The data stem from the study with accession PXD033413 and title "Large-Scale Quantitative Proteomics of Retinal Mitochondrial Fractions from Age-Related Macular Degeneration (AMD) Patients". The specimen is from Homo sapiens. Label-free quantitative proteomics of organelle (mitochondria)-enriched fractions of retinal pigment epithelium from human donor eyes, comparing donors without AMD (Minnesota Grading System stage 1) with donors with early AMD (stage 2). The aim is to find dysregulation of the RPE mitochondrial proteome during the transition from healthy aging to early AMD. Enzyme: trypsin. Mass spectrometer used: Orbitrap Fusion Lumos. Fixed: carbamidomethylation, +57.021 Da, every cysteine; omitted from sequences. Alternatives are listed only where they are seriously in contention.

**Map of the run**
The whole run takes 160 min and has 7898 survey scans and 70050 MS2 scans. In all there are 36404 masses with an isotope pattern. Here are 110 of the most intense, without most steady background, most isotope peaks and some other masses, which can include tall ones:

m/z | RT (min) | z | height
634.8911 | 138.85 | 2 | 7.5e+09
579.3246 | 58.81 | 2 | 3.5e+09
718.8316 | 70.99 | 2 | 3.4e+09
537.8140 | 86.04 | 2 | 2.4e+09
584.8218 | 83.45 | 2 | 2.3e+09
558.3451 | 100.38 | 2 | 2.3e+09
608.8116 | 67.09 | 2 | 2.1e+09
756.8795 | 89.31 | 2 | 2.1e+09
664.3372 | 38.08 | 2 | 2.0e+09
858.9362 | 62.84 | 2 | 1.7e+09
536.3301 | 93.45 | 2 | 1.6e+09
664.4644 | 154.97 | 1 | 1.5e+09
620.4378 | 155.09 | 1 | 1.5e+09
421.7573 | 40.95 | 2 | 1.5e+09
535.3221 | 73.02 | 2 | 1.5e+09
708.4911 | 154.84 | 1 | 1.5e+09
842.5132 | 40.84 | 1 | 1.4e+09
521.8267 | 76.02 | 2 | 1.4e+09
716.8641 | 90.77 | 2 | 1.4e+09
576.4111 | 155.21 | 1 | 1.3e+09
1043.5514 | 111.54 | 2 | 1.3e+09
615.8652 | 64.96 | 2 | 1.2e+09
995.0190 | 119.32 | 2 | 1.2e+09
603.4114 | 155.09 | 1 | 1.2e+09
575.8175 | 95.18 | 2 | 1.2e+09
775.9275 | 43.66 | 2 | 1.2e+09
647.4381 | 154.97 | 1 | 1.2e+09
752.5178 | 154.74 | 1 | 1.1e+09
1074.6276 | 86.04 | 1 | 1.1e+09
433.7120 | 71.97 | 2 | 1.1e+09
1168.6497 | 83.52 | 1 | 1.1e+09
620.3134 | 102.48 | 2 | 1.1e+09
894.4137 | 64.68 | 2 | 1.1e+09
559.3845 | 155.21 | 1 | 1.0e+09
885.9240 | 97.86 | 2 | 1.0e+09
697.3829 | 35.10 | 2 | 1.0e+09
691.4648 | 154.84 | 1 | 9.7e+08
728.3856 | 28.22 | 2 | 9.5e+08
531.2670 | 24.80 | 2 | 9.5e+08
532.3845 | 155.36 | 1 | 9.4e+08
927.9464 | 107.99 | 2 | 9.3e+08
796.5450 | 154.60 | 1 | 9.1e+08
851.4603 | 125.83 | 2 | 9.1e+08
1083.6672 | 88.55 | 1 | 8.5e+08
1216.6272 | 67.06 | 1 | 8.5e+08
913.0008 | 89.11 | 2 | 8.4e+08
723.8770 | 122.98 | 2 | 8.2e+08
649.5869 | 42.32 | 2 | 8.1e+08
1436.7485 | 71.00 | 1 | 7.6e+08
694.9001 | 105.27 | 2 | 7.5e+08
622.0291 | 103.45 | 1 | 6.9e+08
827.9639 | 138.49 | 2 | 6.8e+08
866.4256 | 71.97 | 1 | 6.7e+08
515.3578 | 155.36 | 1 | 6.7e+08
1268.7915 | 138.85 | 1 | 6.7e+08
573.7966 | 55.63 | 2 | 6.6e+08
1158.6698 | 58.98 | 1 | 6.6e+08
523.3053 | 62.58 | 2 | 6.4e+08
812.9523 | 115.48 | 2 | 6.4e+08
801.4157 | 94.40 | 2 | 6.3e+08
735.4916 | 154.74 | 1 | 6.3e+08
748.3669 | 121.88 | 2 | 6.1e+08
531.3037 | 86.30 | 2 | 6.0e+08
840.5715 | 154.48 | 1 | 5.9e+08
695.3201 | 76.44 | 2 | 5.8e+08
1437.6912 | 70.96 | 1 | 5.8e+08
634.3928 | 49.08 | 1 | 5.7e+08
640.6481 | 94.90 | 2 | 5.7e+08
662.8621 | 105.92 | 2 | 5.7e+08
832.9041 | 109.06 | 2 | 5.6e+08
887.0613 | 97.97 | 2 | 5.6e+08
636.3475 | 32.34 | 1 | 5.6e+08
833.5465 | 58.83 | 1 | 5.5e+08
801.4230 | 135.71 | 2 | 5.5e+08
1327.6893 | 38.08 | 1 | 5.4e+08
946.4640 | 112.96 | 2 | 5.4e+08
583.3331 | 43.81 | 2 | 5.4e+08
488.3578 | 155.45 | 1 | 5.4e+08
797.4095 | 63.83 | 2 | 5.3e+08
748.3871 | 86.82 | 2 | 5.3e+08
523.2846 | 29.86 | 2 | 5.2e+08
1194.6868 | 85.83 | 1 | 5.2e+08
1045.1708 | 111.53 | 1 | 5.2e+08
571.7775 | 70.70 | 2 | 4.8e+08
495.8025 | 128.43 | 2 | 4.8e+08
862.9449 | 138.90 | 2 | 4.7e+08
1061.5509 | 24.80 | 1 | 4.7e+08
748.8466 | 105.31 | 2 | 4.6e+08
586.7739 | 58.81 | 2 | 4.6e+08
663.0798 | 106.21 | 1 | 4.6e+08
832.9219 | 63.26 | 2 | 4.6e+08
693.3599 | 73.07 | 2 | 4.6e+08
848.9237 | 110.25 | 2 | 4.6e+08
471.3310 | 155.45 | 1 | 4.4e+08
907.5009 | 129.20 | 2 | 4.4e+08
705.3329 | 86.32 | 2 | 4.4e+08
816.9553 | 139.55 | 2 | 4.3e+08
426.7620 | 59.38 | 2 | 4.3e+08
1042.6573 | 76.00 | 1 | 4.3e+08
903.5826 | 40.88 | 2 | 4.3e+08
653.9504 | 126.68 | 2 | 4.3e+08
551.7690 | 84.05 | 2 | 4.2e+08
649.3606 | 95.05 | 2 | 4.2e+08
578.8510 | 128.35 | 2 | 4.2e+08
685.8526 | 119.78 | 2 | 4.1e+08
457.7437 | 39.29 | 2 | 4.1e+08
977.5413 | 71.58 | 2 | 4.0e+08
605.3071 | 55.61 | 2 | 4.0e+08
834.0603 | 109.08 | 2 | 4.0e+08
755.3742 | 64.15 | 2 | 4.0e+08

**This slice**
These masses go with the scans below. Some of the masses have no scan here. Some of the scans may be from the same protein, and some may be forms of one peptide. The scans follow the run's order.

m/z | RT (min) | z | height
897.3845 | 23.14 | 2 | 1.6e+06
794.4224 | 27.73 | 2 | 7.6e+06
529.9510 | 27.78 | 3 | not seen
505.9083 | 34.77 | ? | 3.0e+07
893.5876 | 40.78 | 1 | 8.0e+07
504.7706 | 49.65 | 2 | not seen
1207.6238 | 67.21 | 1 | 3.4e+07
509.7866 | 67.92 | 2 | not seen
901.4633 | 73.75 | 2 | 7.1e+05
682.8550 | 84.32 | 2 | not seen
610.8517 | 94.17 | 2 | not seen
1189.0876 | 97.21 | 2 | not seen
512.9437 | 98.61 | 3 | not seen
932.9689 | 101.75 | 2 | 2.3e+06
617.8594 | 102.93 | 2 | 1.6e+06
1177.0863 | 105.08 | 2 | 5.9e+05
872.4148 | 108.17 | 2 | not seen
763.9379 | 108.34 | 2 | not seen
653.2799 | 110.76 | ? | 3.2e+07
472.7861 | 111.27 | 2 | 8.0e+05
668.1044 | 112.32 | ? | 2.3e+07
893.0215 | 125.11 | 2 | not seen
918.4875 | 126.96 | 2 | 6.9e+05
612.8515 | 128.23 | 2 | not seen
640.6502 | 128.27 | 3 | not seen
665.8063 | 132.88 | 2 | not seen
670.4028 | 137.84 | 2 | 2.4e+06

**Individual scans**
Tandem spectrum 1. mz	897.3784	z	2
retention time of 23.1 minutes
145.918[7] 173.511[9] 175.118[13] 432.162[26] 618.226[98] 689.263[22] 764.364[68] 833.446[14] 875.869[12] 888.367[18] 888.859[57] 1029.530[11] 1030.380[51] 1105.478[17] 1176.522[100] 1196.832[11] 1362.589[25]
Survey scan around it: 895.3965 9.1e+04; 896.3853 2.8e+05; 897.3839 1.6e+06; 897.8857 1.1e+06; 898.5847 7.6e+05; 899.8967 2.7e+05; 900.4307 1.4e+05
Candidates:
  RCDADAPEDQCTVTR (very likely)
From: Lysosomal cobalamin transport escort protein LMBD1 (LMBRD1, Q9NUN5)
Assigned peaks:
1176.522: y10+
618.226: b5+
764.364: y6+
888.859: parent-NH3++
1030.380: b9+
432.162: b3+
1362.589: y12+
689.263: b6+
888.367: parent-H2O++
1105.478: y9+
175.118: y1+

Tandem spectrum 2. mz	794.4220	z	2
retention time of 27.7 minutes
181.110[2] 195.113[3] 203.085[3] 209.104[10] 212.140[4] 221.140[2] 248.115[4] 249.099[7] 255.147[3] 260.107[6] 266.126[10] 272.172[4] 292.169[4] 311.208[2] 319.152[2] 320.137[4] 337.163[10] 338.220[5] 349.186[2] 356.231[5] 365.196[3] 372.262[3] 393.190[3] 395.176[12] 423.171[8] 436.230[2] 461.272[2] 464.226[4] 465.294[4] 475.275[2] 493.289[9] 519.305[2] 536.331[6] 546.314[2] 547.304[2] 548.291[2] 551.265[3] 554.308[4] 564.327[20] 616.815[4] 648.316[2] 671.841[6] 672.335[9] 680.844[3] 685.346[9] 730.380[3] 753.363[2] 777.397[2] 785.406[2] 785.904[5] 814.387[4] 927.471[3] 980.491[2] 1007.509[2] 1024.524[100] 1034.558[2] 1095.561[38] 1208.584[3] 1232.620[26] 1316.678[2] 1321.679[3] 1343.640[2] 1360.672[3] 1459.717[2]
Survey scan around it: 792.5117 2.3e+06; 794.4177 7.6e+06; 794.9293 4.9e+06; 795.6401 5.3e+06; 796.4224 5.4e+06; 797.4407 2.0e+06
Candidates:
  KVQHAPLEMGPQPR (near certain)
From: S-arrestin (SAG, P10523)
Assigned peaks:
1024.524: y9+
1095.561: y10+
1232.620: y11+
564.327: b5+
266.126: int. QH
209.104: int. HA
337.163: int. QHA
493.289: b4+
672.335: y12-NH3++
685.346: y6+
671.841: y12-H2O++
536.331: a5+
338.220: b3-H2O+
356.231: b3+
785.904: parent-NH3++
616.815: y11++
554.308: y5+
814.387: y7+
272.172: y2+
465.294: a4+
730.380: y13++
927.471: y8+
1360.672: y12+
680.844: y12++
365.196: int. VQH
255.147: y2-NH3+
547.304: b5-NH3+
546.314: b5-H2O+
436.230: int. VQHA
1343.640: y12-NH3+
1316.678: b12+
1007.509: y9-NH3+
475.275: b4-H2O+
181.110: int. HA-CO
1034.558: b9+
548.291: y10++

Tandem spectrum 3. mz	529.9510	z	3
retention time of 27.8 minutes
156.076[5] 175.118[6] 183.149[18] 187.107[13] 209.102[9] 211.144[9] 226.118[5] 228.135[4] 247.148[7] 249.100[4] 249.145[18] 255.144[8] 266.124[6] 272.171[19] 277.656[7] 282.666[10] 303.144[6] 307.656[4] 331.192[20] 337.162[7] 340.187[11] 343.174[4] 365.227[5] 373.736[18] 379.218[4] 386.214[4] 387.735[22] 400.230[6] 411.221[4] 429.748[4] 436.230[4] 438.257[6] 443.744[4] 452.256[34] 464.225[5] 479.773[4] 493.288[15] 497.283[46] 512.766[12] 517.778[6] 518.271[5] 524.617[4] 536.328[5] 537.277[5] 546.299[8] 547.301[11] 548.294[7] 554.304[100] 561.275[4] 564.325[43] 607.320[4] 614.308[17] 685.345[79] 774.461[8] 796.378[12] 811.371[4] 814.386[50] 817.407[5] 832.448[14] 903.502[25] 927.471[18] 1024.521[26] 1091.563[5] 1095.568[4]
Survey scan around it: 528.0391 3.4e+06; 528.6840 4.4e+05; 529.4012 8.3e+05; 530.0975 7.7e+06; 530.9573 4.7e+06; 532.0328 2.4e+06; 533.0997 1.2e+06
The same neutral mass as scan 2, in a different charge state and at about the same time. The peaks in common include that scan's b5+, y2+, y5+, y6+, y7+, y8+, y9+ and y10+.
Candidates:
  KVQHAPLEMGPQPR (near certain)
From: S-arrestin (SAG, P10523)
Assigned peaks:
554.304: y5+
685.345: y6+
814.386: y7+
497.283: y4+
564.325: b5+
452.256: b8++
1024.521: y9+
903.502: b8+
387.735: b7++
331.192: b6++
272.171: y2+
249.145: y4++
927.471: y8+
493.288: b4+
512.766: y9++
796.378: y7-H2O+
547.301: b5-NH3+
340.187: int. PLE
282.666: b5++
211.144: b2-NH3+
209.102: int. HA
774.461: b7+
255.144: y2-NH3+
277.656: y5++
337.162: int. QHA
247.148: b4++
517.778: b9++
400.230: y3+
175.118: y1+
266.124: int. QH
226.118: int. PQ
536.328: a5+
1091.563: b10+
537.277: y5-NH3+
343.174: y6++
436.230: int. VQHA
1095.568: y10+
228.135: int. VQ
411.221: int. APLE
379.218: b7-NH3++
443.744: b8-NH3++

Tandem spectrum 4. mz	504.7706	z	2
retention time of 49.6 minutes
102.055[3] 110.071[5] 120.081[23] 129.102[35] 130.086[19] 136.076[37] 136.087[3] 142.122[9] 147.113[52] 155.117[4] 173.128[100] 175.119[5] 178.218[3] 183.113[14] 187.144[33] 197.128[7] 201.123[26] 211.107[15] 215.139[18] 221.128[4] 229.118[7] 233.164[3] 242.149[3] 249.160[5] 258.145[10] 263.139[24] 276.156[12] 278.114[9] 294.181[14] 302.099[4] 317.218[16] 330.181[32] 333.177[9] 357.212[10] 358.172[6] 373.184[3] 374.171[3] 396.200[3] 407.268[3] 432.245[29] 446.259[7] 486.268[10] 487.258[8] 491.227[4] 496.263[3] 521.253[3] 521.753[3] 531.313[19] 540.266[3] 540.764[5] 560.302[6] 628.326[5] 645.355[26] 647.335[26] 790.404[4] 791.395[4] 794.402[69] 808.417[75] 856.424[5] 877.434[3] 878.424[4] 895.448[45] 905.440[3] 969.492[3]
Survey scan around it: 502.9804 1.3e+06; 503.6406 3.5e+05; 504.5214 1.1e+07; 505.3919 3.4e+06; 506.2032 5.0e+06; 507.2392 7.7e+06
Candidates:
  ITFSNLGEK (near certain)
From: UDP-glucose:glycoprotein glucosyltransferase 2 (UGGT2, Q9NYU1)
Assigned peaks:
794.402: y7+
147.113: y1+
895.448: y8+
129.102: y1-H2O+
187.144: a2+
647.335: y6+
120.081: F immonium
130.086: y1-NH3+
215.139: b2+
276.156: y2+
258.145: y2-H2O+
333.177: y3+
197.128: b2-H2O+
446.259: y4+
560.302: y5+
878.424: y8-NH3+
102.055: E immonium
877.434: y8-H2O+
496.263: parent-NH3++

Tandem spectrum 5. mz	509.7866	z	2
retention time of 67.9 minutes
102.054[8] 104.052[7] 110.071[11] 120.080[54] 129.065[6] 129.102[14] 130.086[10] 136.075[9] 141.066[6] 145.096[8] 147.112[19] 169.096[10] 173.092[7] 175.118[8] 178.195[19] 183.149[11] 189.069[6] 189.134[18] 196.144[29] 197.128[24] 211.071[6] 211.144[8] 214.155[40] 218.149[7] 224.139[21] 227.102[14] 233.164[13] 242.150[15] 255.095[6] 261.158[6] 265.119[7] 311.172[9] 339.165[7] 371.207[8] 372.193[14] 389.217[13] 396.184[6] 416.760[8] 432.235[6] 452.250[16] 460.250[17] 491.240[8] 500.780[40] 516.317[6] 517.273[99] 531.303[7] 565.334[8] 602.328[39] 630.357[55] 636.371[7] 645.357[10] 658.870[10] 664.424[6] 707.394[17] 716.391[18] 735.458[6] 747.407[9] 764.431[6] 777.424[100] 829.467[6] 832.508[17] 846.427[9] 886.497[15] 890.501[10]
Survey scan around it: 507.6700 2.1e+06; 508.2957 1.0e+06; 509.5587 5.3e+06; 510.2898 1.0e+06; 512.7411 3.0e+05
Candidates:
  QLFLGGVDR[Methyl] (likely)
  QLFLGGVD[Methyl]R (long shot)
From: ADP/ATP translocase 1 (SLC25A4, P12235)
Assigned peaks for the leading candidate:
777.424: y7+
517.273: y5+
630.357: y6+
120.080: F immonium
500.780: parent-H2O++
214.155: a2+
224.139: b2-H2O+
189.134: y1+
460.250: y4+
242.150: b2+
372.193: b3-NH3+
233.164: int. LF-CO
389.217: b3+
890.501: y8+
371.207: b3-H2O+
261.158: int. LF

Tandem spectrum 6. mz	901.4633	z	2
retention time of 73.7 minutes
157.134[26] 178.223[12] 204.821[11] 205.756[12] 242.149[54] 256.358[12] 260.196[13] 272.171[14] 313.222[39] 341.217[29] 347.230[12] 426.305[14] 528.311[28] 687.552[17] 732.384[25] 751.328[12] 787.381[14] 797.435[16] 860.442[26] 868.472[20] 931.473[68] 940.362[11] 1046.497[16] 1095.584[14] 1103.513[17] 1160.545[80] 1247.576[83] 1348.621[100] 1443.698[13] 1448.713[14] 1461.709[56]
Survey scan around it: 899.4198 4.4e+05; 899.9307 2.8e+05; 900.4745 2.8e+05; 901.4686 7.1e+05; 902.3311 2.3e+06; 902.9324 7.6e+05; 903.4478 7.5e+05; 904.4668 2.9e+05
Candidates:
  AIGVLTSGGDAQGMNAAVR[Methyl] (likely)
From: ATP-dependent 6-phosphofructokinase, liver type (PFKL, P17858) (or a close relative), if the peptide is right
Assigned peaks:
1348.621: y14+
1247.576: y13+
1160.545: y12+
931.473: y9+
1461.709: y15+
242.149: b3+
313.222: a4+
341.217: b4+
157.134: a2+
860.442: y8+
732.384: y7+
1103.513: y11+
1046.497: y10+
1443.698: b16+

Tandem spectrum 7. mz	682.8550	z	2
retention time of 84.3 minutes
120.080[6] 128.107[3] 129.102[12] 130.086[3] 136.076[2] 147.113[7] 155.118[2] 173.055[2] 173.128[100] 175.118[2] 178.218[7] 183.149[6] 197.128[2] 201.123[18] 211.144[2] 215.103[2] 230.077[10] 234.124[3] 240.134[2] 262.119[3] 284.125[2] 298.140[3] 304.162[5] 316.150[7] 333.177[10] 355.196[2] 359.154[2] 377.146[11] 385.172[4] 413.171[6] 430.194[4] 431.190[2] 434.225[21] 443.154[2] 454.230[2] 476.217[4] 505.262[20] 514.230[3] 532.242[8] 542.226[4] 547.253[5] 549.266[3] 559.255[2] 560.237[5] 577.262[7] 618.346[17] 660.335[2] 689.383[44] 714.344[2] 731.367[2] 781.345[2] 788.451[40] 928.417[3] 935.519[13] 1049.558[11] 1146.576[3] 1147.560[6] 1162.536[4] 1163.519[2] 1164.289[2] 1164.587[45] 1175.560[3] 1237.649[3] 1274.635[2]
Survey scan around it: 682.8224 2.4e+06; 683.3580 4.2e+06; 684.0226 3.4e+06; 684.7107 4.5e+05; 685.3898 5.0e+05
Candidates:
  TVDNFVALATGEK (near certain)
From: Peptidyl-prolyl cis-trans isomerase B (PPIB, P23284)
Assigned peaks:
173.128: a2+
1164.587: y11+
689.383: y7+
788.451: y8+
434.225: y4+
505.262: y5+
201.123: b2+
618.346: y6+
935.519: y9+
129.102: y1-H2O+
1049.558: y10+
377.146: int. DNF
230.077: int. DN
333.177: y3+
577.262: b5+
316.150: b3+
147.113: y1+
120.080: F immonium
1147.560: y11-NH3+
413.171: b4-NH3+
560.237: b5-NH3+
430.194: b4+
476.217: int. VDNF
130.086: y1-NH3+
234.124: int. NF-CO
1146.576: y11-H2O+
262.119: int. NF
298.140: b3-H2O+
549.266: a5+
215.103: int. VD
359.154: int. ATGE
559.255: b5-H2O+

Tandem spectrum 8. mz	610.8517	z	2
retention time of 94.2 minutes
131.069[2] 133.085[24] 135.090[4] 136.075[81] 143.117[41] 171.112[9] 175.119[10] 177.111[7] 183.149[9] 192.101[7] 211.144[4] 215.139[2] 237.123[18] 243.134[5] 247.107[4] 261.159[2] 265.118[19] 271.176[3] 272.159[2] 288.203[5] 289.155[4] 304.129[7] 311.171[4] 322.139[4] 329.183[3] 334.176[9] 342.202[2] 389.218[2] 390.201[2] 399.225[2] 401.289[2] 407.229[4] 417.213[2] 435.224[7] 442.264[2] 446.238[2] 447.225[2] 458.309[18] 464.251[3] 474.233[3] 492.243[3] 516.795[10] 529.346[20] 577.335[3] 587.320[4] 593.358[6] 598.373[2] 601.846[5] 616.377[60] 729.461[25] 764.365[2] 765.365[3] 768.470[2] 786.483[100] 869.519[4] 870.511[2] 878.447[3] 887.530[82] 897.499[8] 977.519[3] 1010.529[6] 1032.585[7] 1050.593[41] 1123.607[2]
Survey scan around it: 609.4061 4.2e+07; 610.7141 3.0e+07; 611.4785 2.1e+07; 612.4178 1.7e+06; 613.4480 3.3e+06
Candidates:
  GIYTGLSAGLLR (near certain)
From: Mitochondrial 2-oxoglutarate/malate carrier protein (SLC25A11, Q02978)
Assigned peaks:
786.483: y8+
887.530: y9+
136.075: Y immonium
616.377: y6+
143.117: a2+
1050.593: y10+
729.461: y7+
529.346: y5+
265.118: int. YT
237.123: int. YT-CO
458.309: y4+
516.795: y10-H2O++
175.119: y1+
171.112: b2+
334.176: b3+
304.129: int. YTG-H2O
435.224: b4+
1032.585: y10-H2O+
601.846: parent-H2O++
288.203: y2+
322.139: int. YTG
407.229: a4+
869.519: y9-H2O+
587.320: b6-H2O+
247.107: int. YT-H2O
329.183: int. GLSA
271.176: y2-NH3+
492.243: b5+
464.251: a5+
474.233: b5-H2O+
870.511: y9-NH3+
417.213: b4-H2O+
401.289: y3+
272.159: int. TGL
768.470: y8-H2O+
598.373: y6-H2O+

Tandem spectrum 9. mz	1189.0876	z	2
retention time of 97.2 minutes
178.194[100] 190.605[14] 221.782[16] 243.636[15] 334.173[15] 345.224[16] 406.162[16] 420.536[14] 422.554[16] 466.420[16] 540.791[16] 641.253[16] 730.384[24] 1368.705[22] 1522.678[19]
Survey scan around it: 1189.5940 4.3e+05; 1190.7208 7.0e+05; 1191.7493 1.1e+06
Candidates:
  HLGSQGGGDLSPLELADVNGDGLR (toss-up)
From: Protein FAM234B (FAM234B, A2RU67), if the peptide is right
Assigned peaks:
730.384: y7+
1368.705: y13+
345.224: y3+

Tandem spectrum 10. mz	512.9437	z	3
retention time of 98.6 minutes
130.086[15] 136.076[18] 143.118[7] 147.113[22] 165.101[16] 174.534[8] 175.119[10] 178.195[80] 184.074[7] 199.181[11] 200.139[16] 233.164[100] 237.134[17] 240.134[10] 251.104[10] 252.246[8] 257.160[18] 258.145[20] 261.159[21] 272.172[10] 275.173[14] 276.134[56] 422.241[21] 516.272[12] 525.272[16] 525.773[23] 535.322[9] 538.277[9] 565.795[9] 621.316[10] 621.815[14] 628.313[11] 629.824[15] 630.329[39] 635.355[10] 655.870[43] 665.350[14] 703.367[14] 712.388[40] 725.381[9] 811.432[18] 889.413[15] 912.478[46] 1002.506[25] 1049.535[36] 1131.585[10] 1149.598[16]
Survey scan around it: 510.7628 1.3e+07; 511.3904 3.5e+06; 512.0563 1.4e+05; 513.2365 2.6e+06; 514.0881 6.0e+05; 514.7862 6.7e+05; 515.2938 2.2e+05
Candidates:
  LFQVHTFEIFQK (near certain)
From: Transmembrane and coiled-coil domain-containing protein 3 (TMCO3, Q6UWJ1)
Assigned peaks:
233.164: a2+
276.134: int. FQ
912.478: y7+
630.329: y10-NH3++
1049.535: y8+
1002.506: b8+
147.113: y1+
422.241: y3+
261.159: b2+
258.145: y2-NH3+
257.160: y2-H2O+
811.432: y6+
237.134: int. VH
525.272: y8++
629.824: y10-H2O++
130.086: y1-NH3+
703.367: y11-H2O++
275.173: y2+
516.272: y8-H2O++
1131.585: y9-NH3+
535.322: y4+
565.795: y9-H2O++

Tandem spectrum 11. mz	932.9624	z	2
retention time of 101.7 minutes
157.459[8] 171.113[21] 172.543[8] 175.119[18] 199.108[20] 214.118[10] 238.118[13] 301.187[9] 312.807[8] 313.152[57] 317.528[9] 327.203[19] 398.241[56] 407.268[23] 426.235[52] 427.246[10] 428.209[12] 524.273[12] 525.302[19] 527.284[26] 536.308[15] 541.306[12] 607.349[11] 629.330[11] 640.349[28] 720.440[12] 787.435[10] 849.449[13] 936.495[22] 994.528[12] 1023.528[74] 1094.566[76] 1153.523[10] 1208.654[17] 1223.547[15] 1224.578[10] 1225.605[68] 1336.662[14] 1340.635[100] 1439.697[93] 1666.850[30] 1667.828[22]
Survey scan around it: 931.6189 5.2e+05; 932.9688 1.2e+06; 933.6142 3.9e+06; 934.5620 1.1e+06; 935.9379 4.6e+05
Candidates:
  PTGGIVDMASSTFQGIQR (near certain)
From: Intermembrane lipid transfer protein VPS13C (VPS13C, Q709C8)
Assigned peaks:
1340.635: y12+
1439.697: y13+
1094.566: y10+
1023.528: y9+
1225.605: y11+
313.152: b4+
398.241: a5+
426.235: b5+
1666.850: y16+
936.495: y8+
171.113: a2+
199.108: b2+
525.302: b6+
327.203: int. GGIV
175.119: y1+
238.118: b3-H2O+
849.449: y7+

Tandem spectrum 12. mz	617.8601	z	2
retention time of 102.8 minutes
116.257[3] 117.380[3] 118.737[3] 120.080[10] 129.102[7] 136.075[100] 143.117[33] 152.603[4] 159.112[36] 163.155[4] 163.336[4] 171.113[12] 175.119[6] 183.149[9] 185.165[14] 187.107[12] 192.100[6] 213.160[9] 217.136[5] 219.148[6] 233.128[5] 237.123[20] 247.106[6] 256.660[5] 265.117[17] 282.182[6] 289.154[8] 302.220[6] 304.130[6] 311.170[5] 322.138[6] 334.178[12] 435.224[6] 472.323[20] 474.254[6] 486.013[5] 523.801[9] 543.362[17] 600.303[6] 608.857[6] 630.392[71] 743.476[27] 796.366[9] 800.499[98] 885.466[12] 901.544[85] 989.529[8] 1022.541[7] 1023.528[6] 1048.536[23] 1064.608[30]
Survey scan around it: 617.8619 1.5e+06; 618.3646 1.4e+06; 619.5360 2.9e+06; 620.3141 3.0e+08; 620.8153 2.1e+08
Against scan 8, this peptide measures about 14.02 Da heavier. The peaks in common include that scan's b2+, b3+ and b4+. Shifted by that mass: scan 8's y2+ to 302.220, y4+ to 472.323, y5+ to 543.362, y6+ to 630.392, y7+ to 743.476.
Candidates:
  GIYTGLSAGLLR[Methyl] (toss-up)
From: Mitochondrial 2-oxoglutarate/malate carrier protein (SLC25A11, Q02978), if the peptide is right
Assigned peaks:
136.075: Y immonium
800.499: y8+
901.544: y9+
630.392: y6+
143.117: a2+
1064.608: y10+
743.476: y7+
237.123: int. YT-CO
472.323: y4+
265.117: int. YT
543.362: y5+
171.113: b2+
334.178: b3+
523.801: y10-H2O++
304.130: int. YTG-H2O
435.224: b4+
302.220: y2+
608.857: parent-H2O++
322.138: int. YTG
247.106: int. YT-H2O

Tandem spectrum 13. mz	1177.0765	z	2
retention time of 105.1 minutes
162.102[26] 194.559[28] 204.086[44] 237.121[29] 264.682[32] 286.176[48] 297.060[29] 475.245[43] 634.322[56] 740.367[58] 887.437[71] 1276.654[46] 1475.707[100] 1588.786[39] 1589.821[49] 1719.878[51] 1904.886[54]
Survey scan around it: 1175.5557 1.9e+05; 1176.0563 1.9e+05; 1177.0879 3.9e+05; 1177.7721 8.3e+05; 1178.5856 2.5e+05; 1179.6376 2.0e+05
Candidates:
  AITYNAMLAETSTVFHQNDVK (very likely)
From: Transmembrane protein 70, mitochondrial (TMEM70, Q9BUB7)
Assigned peaks:
1475.707: y13+
887.437: y7+
740.367: y6+
634.322: b6+
1904.886: y17+
286.176: b3+
475.245: y4+
1588.786: y14+

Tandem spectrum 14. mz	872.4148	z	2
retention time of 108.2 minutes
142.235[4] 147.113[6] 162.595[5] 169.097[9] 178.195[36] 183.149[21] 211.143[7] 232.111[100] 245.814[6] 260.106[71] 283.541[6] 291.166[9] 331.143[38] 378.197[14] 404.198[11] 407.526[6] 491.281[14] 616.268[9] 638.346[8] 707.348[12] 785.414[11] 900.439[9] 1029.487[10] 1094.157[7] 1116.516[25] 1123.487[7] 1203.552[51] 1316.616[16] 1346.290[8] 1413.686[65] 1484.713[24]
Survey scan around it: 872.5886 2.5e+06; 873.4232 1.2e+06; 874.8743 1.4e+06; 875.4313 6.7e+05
Candidates:
  CVAPLSSEDFFLSGSK (near certain)
From: WD repeat-containing protein 81 (WDR81, Q562E7)
Assigned peaks:
232.111: a2+
260.106: b2+
1413.686: y13+
1203.552: y11+
331.143: b3+
1116.516: y10+
1484.713: y14+
183.149: int. PL-CO
491.281: y5+
378.197: y4+
707.348: y13++
785.414: y7+
1029.487: y9+
900.439: y8+
169.097: int. AP
291.166: y3+
638.346: y6+
211.143: int. PL
147.113: y1+

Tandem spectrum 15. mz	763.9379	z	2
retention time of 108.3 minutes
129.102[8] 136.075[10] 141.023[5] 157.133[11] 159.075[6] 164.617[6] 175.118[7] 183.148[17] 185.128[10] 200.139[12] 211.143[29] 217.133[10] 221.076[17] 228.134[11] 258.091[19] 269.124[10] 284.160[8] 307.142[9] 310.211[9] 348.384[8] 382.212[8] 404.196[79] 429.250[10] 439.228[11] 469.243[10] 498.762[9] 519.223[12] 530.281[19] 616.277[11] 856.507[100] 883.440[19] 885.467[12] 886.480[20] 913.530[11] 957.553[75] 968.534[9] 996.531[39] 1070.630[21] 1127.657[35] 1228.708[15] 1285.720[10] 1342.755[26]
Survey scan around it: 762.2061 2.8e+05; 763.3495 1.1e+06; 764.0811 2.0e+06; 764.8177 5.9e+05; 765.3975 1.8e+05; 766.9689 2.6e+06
Candidates:
  IAGGTGITPMLQVIR (near certain)
From: NADH-cytochrome b5 reductase 3 (CYB5R3, P00387)
Assigned peaks:
856.507: y7+
957.553: y8+
1127.657: y10+
1342.755: y13+
1070.630: y9+
1228.708: y11+
200.139: int. QV-CO
228.134: int. QV
157.133: a2+
439.228: b6-H2O+
185.128: b2+
1285.720: y12+
382.212: b5-H2O+
175.118: y1+
159.075: int. GT

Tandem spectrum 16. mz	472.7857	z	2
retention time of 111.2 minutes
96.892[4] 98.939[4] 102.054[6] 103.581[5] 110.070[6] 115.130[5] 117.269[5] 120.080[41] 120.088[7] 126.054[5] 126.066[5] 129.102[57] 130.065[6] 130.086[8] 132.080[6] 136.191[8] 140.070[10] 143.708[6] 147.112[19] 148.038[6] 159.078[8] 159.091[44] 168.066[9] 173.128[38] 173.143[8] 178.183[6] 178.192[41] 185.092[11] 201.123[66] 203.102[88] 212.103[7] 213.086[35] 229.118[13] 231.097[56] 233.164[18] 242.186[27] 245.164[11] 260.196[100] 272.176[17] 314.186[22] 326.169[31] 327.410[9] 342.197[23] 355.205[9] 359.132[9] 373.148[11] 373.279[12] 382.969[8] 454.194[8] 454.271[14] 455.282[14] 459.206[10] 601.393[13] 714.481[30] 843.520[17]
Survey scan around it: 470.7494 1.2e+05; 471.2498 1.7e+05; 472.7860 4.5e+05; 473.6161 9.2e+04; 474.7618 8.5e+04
Candidates:
  LDILTELK (likely)
From: F-box only protein 43 (FBXO43, Q4G163), if the peptide is right
Assigned peaks:
260.196: y2+
201.123: a2+
129.102: y1-H2O+
242.186: y2-H2O+
342.197: b3+
147.112: y1+
455.282: b4+
229.118: b2+
130.086: y1-NH3+
102.054: E immonium

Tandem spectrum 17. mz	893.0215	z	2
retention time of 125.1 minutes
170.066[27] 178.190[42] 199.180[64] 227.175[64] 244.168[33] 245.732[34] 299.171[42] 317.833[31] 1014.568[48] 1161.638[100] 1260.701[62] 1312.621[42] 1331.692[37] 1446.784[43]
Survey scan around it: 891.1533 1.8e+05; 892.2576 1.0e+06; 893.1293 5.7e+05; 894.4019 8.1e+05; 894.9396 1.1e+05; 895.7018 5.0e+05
Candidates:
  IILNAVFGFINNPKPK (very likely)
From: Torsin-1A (TOR1A, O14656)
Assigned peaks:
1161.638: y10+
227.175: b2+
199.180: a2+
1260.701: y11+
1014.568: y9+
299.171: int. LNA
244.168: y2+

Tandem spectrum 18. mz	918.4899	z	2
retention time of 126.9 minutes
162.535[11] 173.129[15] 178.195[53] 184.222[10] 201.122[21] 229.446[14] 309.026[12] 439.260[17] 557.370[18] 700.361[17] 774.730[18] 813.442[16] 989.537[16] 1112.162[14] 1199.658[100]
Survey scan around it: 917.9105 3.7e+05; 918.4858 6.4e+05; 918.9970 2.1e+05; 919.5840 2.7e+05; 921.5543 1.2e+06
Candidates:
  SLFSTTPLTTDDGVLLR (very likely)
From: Dual E2 ubiquitin-conjugating enzyme/E3 ubiquitin-protein ligase BIRC6 (BIRC6, Q9NR09)
Assigned peaks:
1199.658: y11+
201.122: b2+
557.370: y5+
989.537: y9+
173.129: a2+

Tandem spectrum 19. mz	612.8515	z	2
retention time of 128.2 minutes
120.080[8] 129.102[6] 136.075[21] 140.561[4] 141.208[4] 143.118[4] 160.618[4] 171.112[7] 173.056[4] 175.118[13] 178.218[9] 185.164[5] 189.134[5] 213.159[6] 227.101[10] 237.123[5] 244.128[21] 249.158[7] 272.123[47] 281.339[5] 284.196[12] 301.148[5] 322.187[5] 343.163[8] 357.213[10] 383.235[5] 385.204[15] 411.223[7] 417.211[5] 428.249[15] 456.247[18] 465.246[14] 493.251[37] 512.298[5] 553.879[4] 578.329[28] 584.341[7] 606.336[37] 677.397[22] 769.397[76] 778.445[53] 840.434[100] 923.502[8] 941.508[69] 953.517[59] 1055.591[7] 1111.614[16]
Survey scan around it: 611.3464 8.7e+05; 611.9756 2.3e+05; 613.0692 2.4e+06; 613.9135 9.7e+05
Candidates:
  LGIYTVLFE[Methyl]R (likely)
  LGIYTVLFER[Methyl] (long shot)
From: Mitochondrial 2-oxoglutarate/malate carrier protein (SLC25A11, Q02978)
Assigned peaks for the leading candidate:
941.508: y7+
778.445: y6+
578.329: y4+
677.397: y5+
136.075: Y immonium
1111.614: y9+
465.246: y3+
175.118: y1+
284.196: b3+
120.080: F immonium
923.502: y7-H2O+
171.112: b2+
301.148: y2-NH3+
143.118: a2+

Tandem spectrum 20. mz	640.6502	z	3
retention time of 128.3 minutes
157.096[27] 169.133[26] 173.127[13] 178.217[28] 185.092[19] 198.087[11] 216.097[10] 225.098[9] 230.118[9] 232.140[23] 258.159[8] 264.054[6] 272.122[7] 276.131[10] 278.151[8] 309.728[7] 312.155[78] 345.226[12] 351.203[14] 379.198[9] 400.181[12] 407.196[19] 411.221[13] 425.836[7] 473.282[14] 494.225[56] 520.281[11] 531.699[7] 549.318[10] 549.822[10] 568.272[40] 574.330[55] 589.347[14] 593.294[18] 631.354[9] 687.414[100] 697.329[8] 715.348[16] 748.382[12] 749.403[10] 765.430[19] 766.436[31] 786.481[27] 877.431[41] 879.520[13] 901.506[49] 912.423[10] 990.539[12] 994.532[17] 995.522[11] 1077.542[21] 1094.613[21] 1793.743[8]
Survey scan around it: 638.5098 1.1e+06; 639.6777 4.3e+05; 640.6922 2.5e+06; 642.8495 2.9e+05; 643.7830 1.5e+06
Candidates:
  SHTLEFQSLEDLIMEK (near certain)
From: Protein LRATD2 (LRATD2, Q96KN1)
Assigned peaks:
877.431: y7+
568.272: b5+
1077.542: y9+
407.196: y3+
715.348: b6+
748.382: y6+
520.281: y4+
912.423: b8-H2O+
225.098: b2+
697.329: b6-H2O+

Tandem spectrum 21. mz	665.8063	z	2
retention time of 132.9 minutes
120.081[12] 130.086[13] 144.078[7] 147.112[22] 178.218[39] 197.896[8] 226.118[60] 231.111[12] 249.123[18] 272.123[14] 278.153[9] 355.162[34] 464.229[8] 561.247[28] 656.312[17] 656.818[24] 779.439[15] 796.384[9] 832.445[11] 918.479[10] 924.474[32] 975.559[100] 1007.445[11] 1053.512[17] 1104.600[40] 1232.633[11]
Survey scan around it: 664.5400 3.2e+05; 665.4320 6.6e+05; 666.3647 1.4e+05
Candidates: none found

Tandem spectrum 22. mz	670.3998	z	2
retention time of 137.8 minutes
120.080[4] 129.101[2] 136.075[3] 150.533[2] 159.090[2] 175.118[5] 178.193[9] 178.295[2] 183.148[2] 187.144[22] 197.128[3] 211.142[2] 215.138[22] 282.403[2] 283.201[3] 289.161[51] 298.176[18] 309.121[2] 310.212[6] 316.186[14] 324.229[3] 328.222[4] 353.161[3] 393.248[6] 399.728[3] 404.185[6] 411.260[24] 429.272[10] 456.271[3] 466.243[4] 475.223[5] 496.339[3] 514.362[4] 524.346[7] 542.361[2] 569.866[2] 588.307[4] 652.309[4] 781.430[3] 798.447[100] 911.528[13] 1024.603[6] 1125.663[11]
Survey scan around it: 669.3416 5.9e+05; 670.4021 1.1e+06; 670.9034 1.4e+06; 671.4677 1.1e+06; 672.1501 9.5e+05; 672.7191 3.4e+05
Candidates:
  TLTLLPLLAN[Deamidated]NR (very likely)
From: S-arrestin (SAG, P10523)
Assigned peaks:
798.447: y7+
289.161: y2+
411.260: b4-H2O+
215.138: b2+
187.144: a2+
298.176: b3-H2O+
316.186: b3+
911.528: y8+
1125.663: y10+
429.272: b4+
524.346: b5-H2O+
1024.603: y9+
310.212: int. LTL-H2O
404.185: y3+
475.223: y4+
175.118: y1+
588.307: y5+
514.362: a5+
328.222: int. LTL
781.430: y7-NH3+
324.229: int. LLP
197.128: b2-H2O+
399.728: y7++
456.271: y8++
183.148: int. LP-CO
542.361: b5+
211.142: int. LP

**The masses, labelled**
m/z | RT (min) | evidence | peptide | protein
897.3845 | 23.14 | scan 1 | RCDADAPEDQCTVTR | LMBRD1
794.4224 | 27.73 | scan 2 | KVQHAPLEMGPQPR | SAG
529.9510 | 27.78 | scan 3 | KVQHAPLEMGPQPR | SAG
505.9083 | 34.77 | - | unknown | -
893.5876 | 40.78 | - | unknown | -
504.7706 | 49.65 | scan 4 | ITFSNLGEK | UGGT2
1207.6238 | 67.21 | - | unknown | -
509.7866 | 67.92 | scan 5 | QLFLGGVDR[Methyl] (site uncertain) | SLC25A4
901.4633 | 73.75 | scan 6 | AIGVLTSGGDAQGMNAAVR[Methyl] (uncertain) | PFKL (or a close relative), if the peptide is right
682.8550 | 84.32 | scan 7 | TVDNFVALATGEK | PPIB
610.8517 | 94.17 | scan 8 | GIYTGLSAGLLR | SLC25A11
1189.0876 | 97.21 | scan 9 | HLGSQGGGDLSPLELADVNGDGLR (uncertain) | FAM234B, if the peptide is right
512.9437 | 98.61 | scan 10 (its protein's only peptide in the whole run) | LFQVHTFEIFQK | TMCO3 (rests on one peptide)
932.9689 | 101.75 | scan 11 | PTGGIVDMASSTFQGIQR | VPS13C
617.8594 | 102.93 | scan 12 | GIYTGLSAGLLR[Methyl] (uncertain) | SLC25A11, if the peptide is right
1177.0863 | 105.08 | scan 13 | AITYNAMLAETSTVFHQNDVK | TMEM70
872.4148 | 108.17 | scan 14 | CVAPLSSEDFFLSGSK | WDR81
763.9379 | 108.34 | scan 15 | IAGGTGITPMLQVIR | CYB5R3
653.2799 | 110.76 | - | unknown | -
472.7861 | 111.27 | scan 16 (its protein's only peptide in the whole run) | LDILTELK (uncertain) | FBXO43, if the peptide is right (rests on one peptide)
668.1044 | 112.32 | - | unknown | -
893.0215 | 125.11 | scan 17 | IILNAVFGFINNPKPK | TOR1A
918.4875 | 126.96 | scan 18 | SLFSTTPLTTDDGVLLR | BIRC6
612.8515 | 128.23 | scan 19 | LGIYTVLFE[Methyl]R (site uncertain) | SLC25A11
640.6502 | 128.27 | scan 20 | SHTLEFQSLEDLIMEK | LRATD2
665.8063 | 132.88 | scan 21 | unknown | -
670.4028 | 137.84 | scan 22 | TLTLLPLLAN[Deamidated]NR | SAG

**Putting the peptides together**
- Scans 2, 3 and 22: 2 peptides of S-arrestin (SAG, P10523). These scans cover residues 180-193 and 281-292 of its 405 residues.
- Scans 8 and 19: 2 peptides of Mitochondrial 2-oxoglutarate/malate carrier protein (SLC25A11, Q02978). These scans cover residues 79-90 and 99-108 of its 314 residues. Scan 12 may belong here too.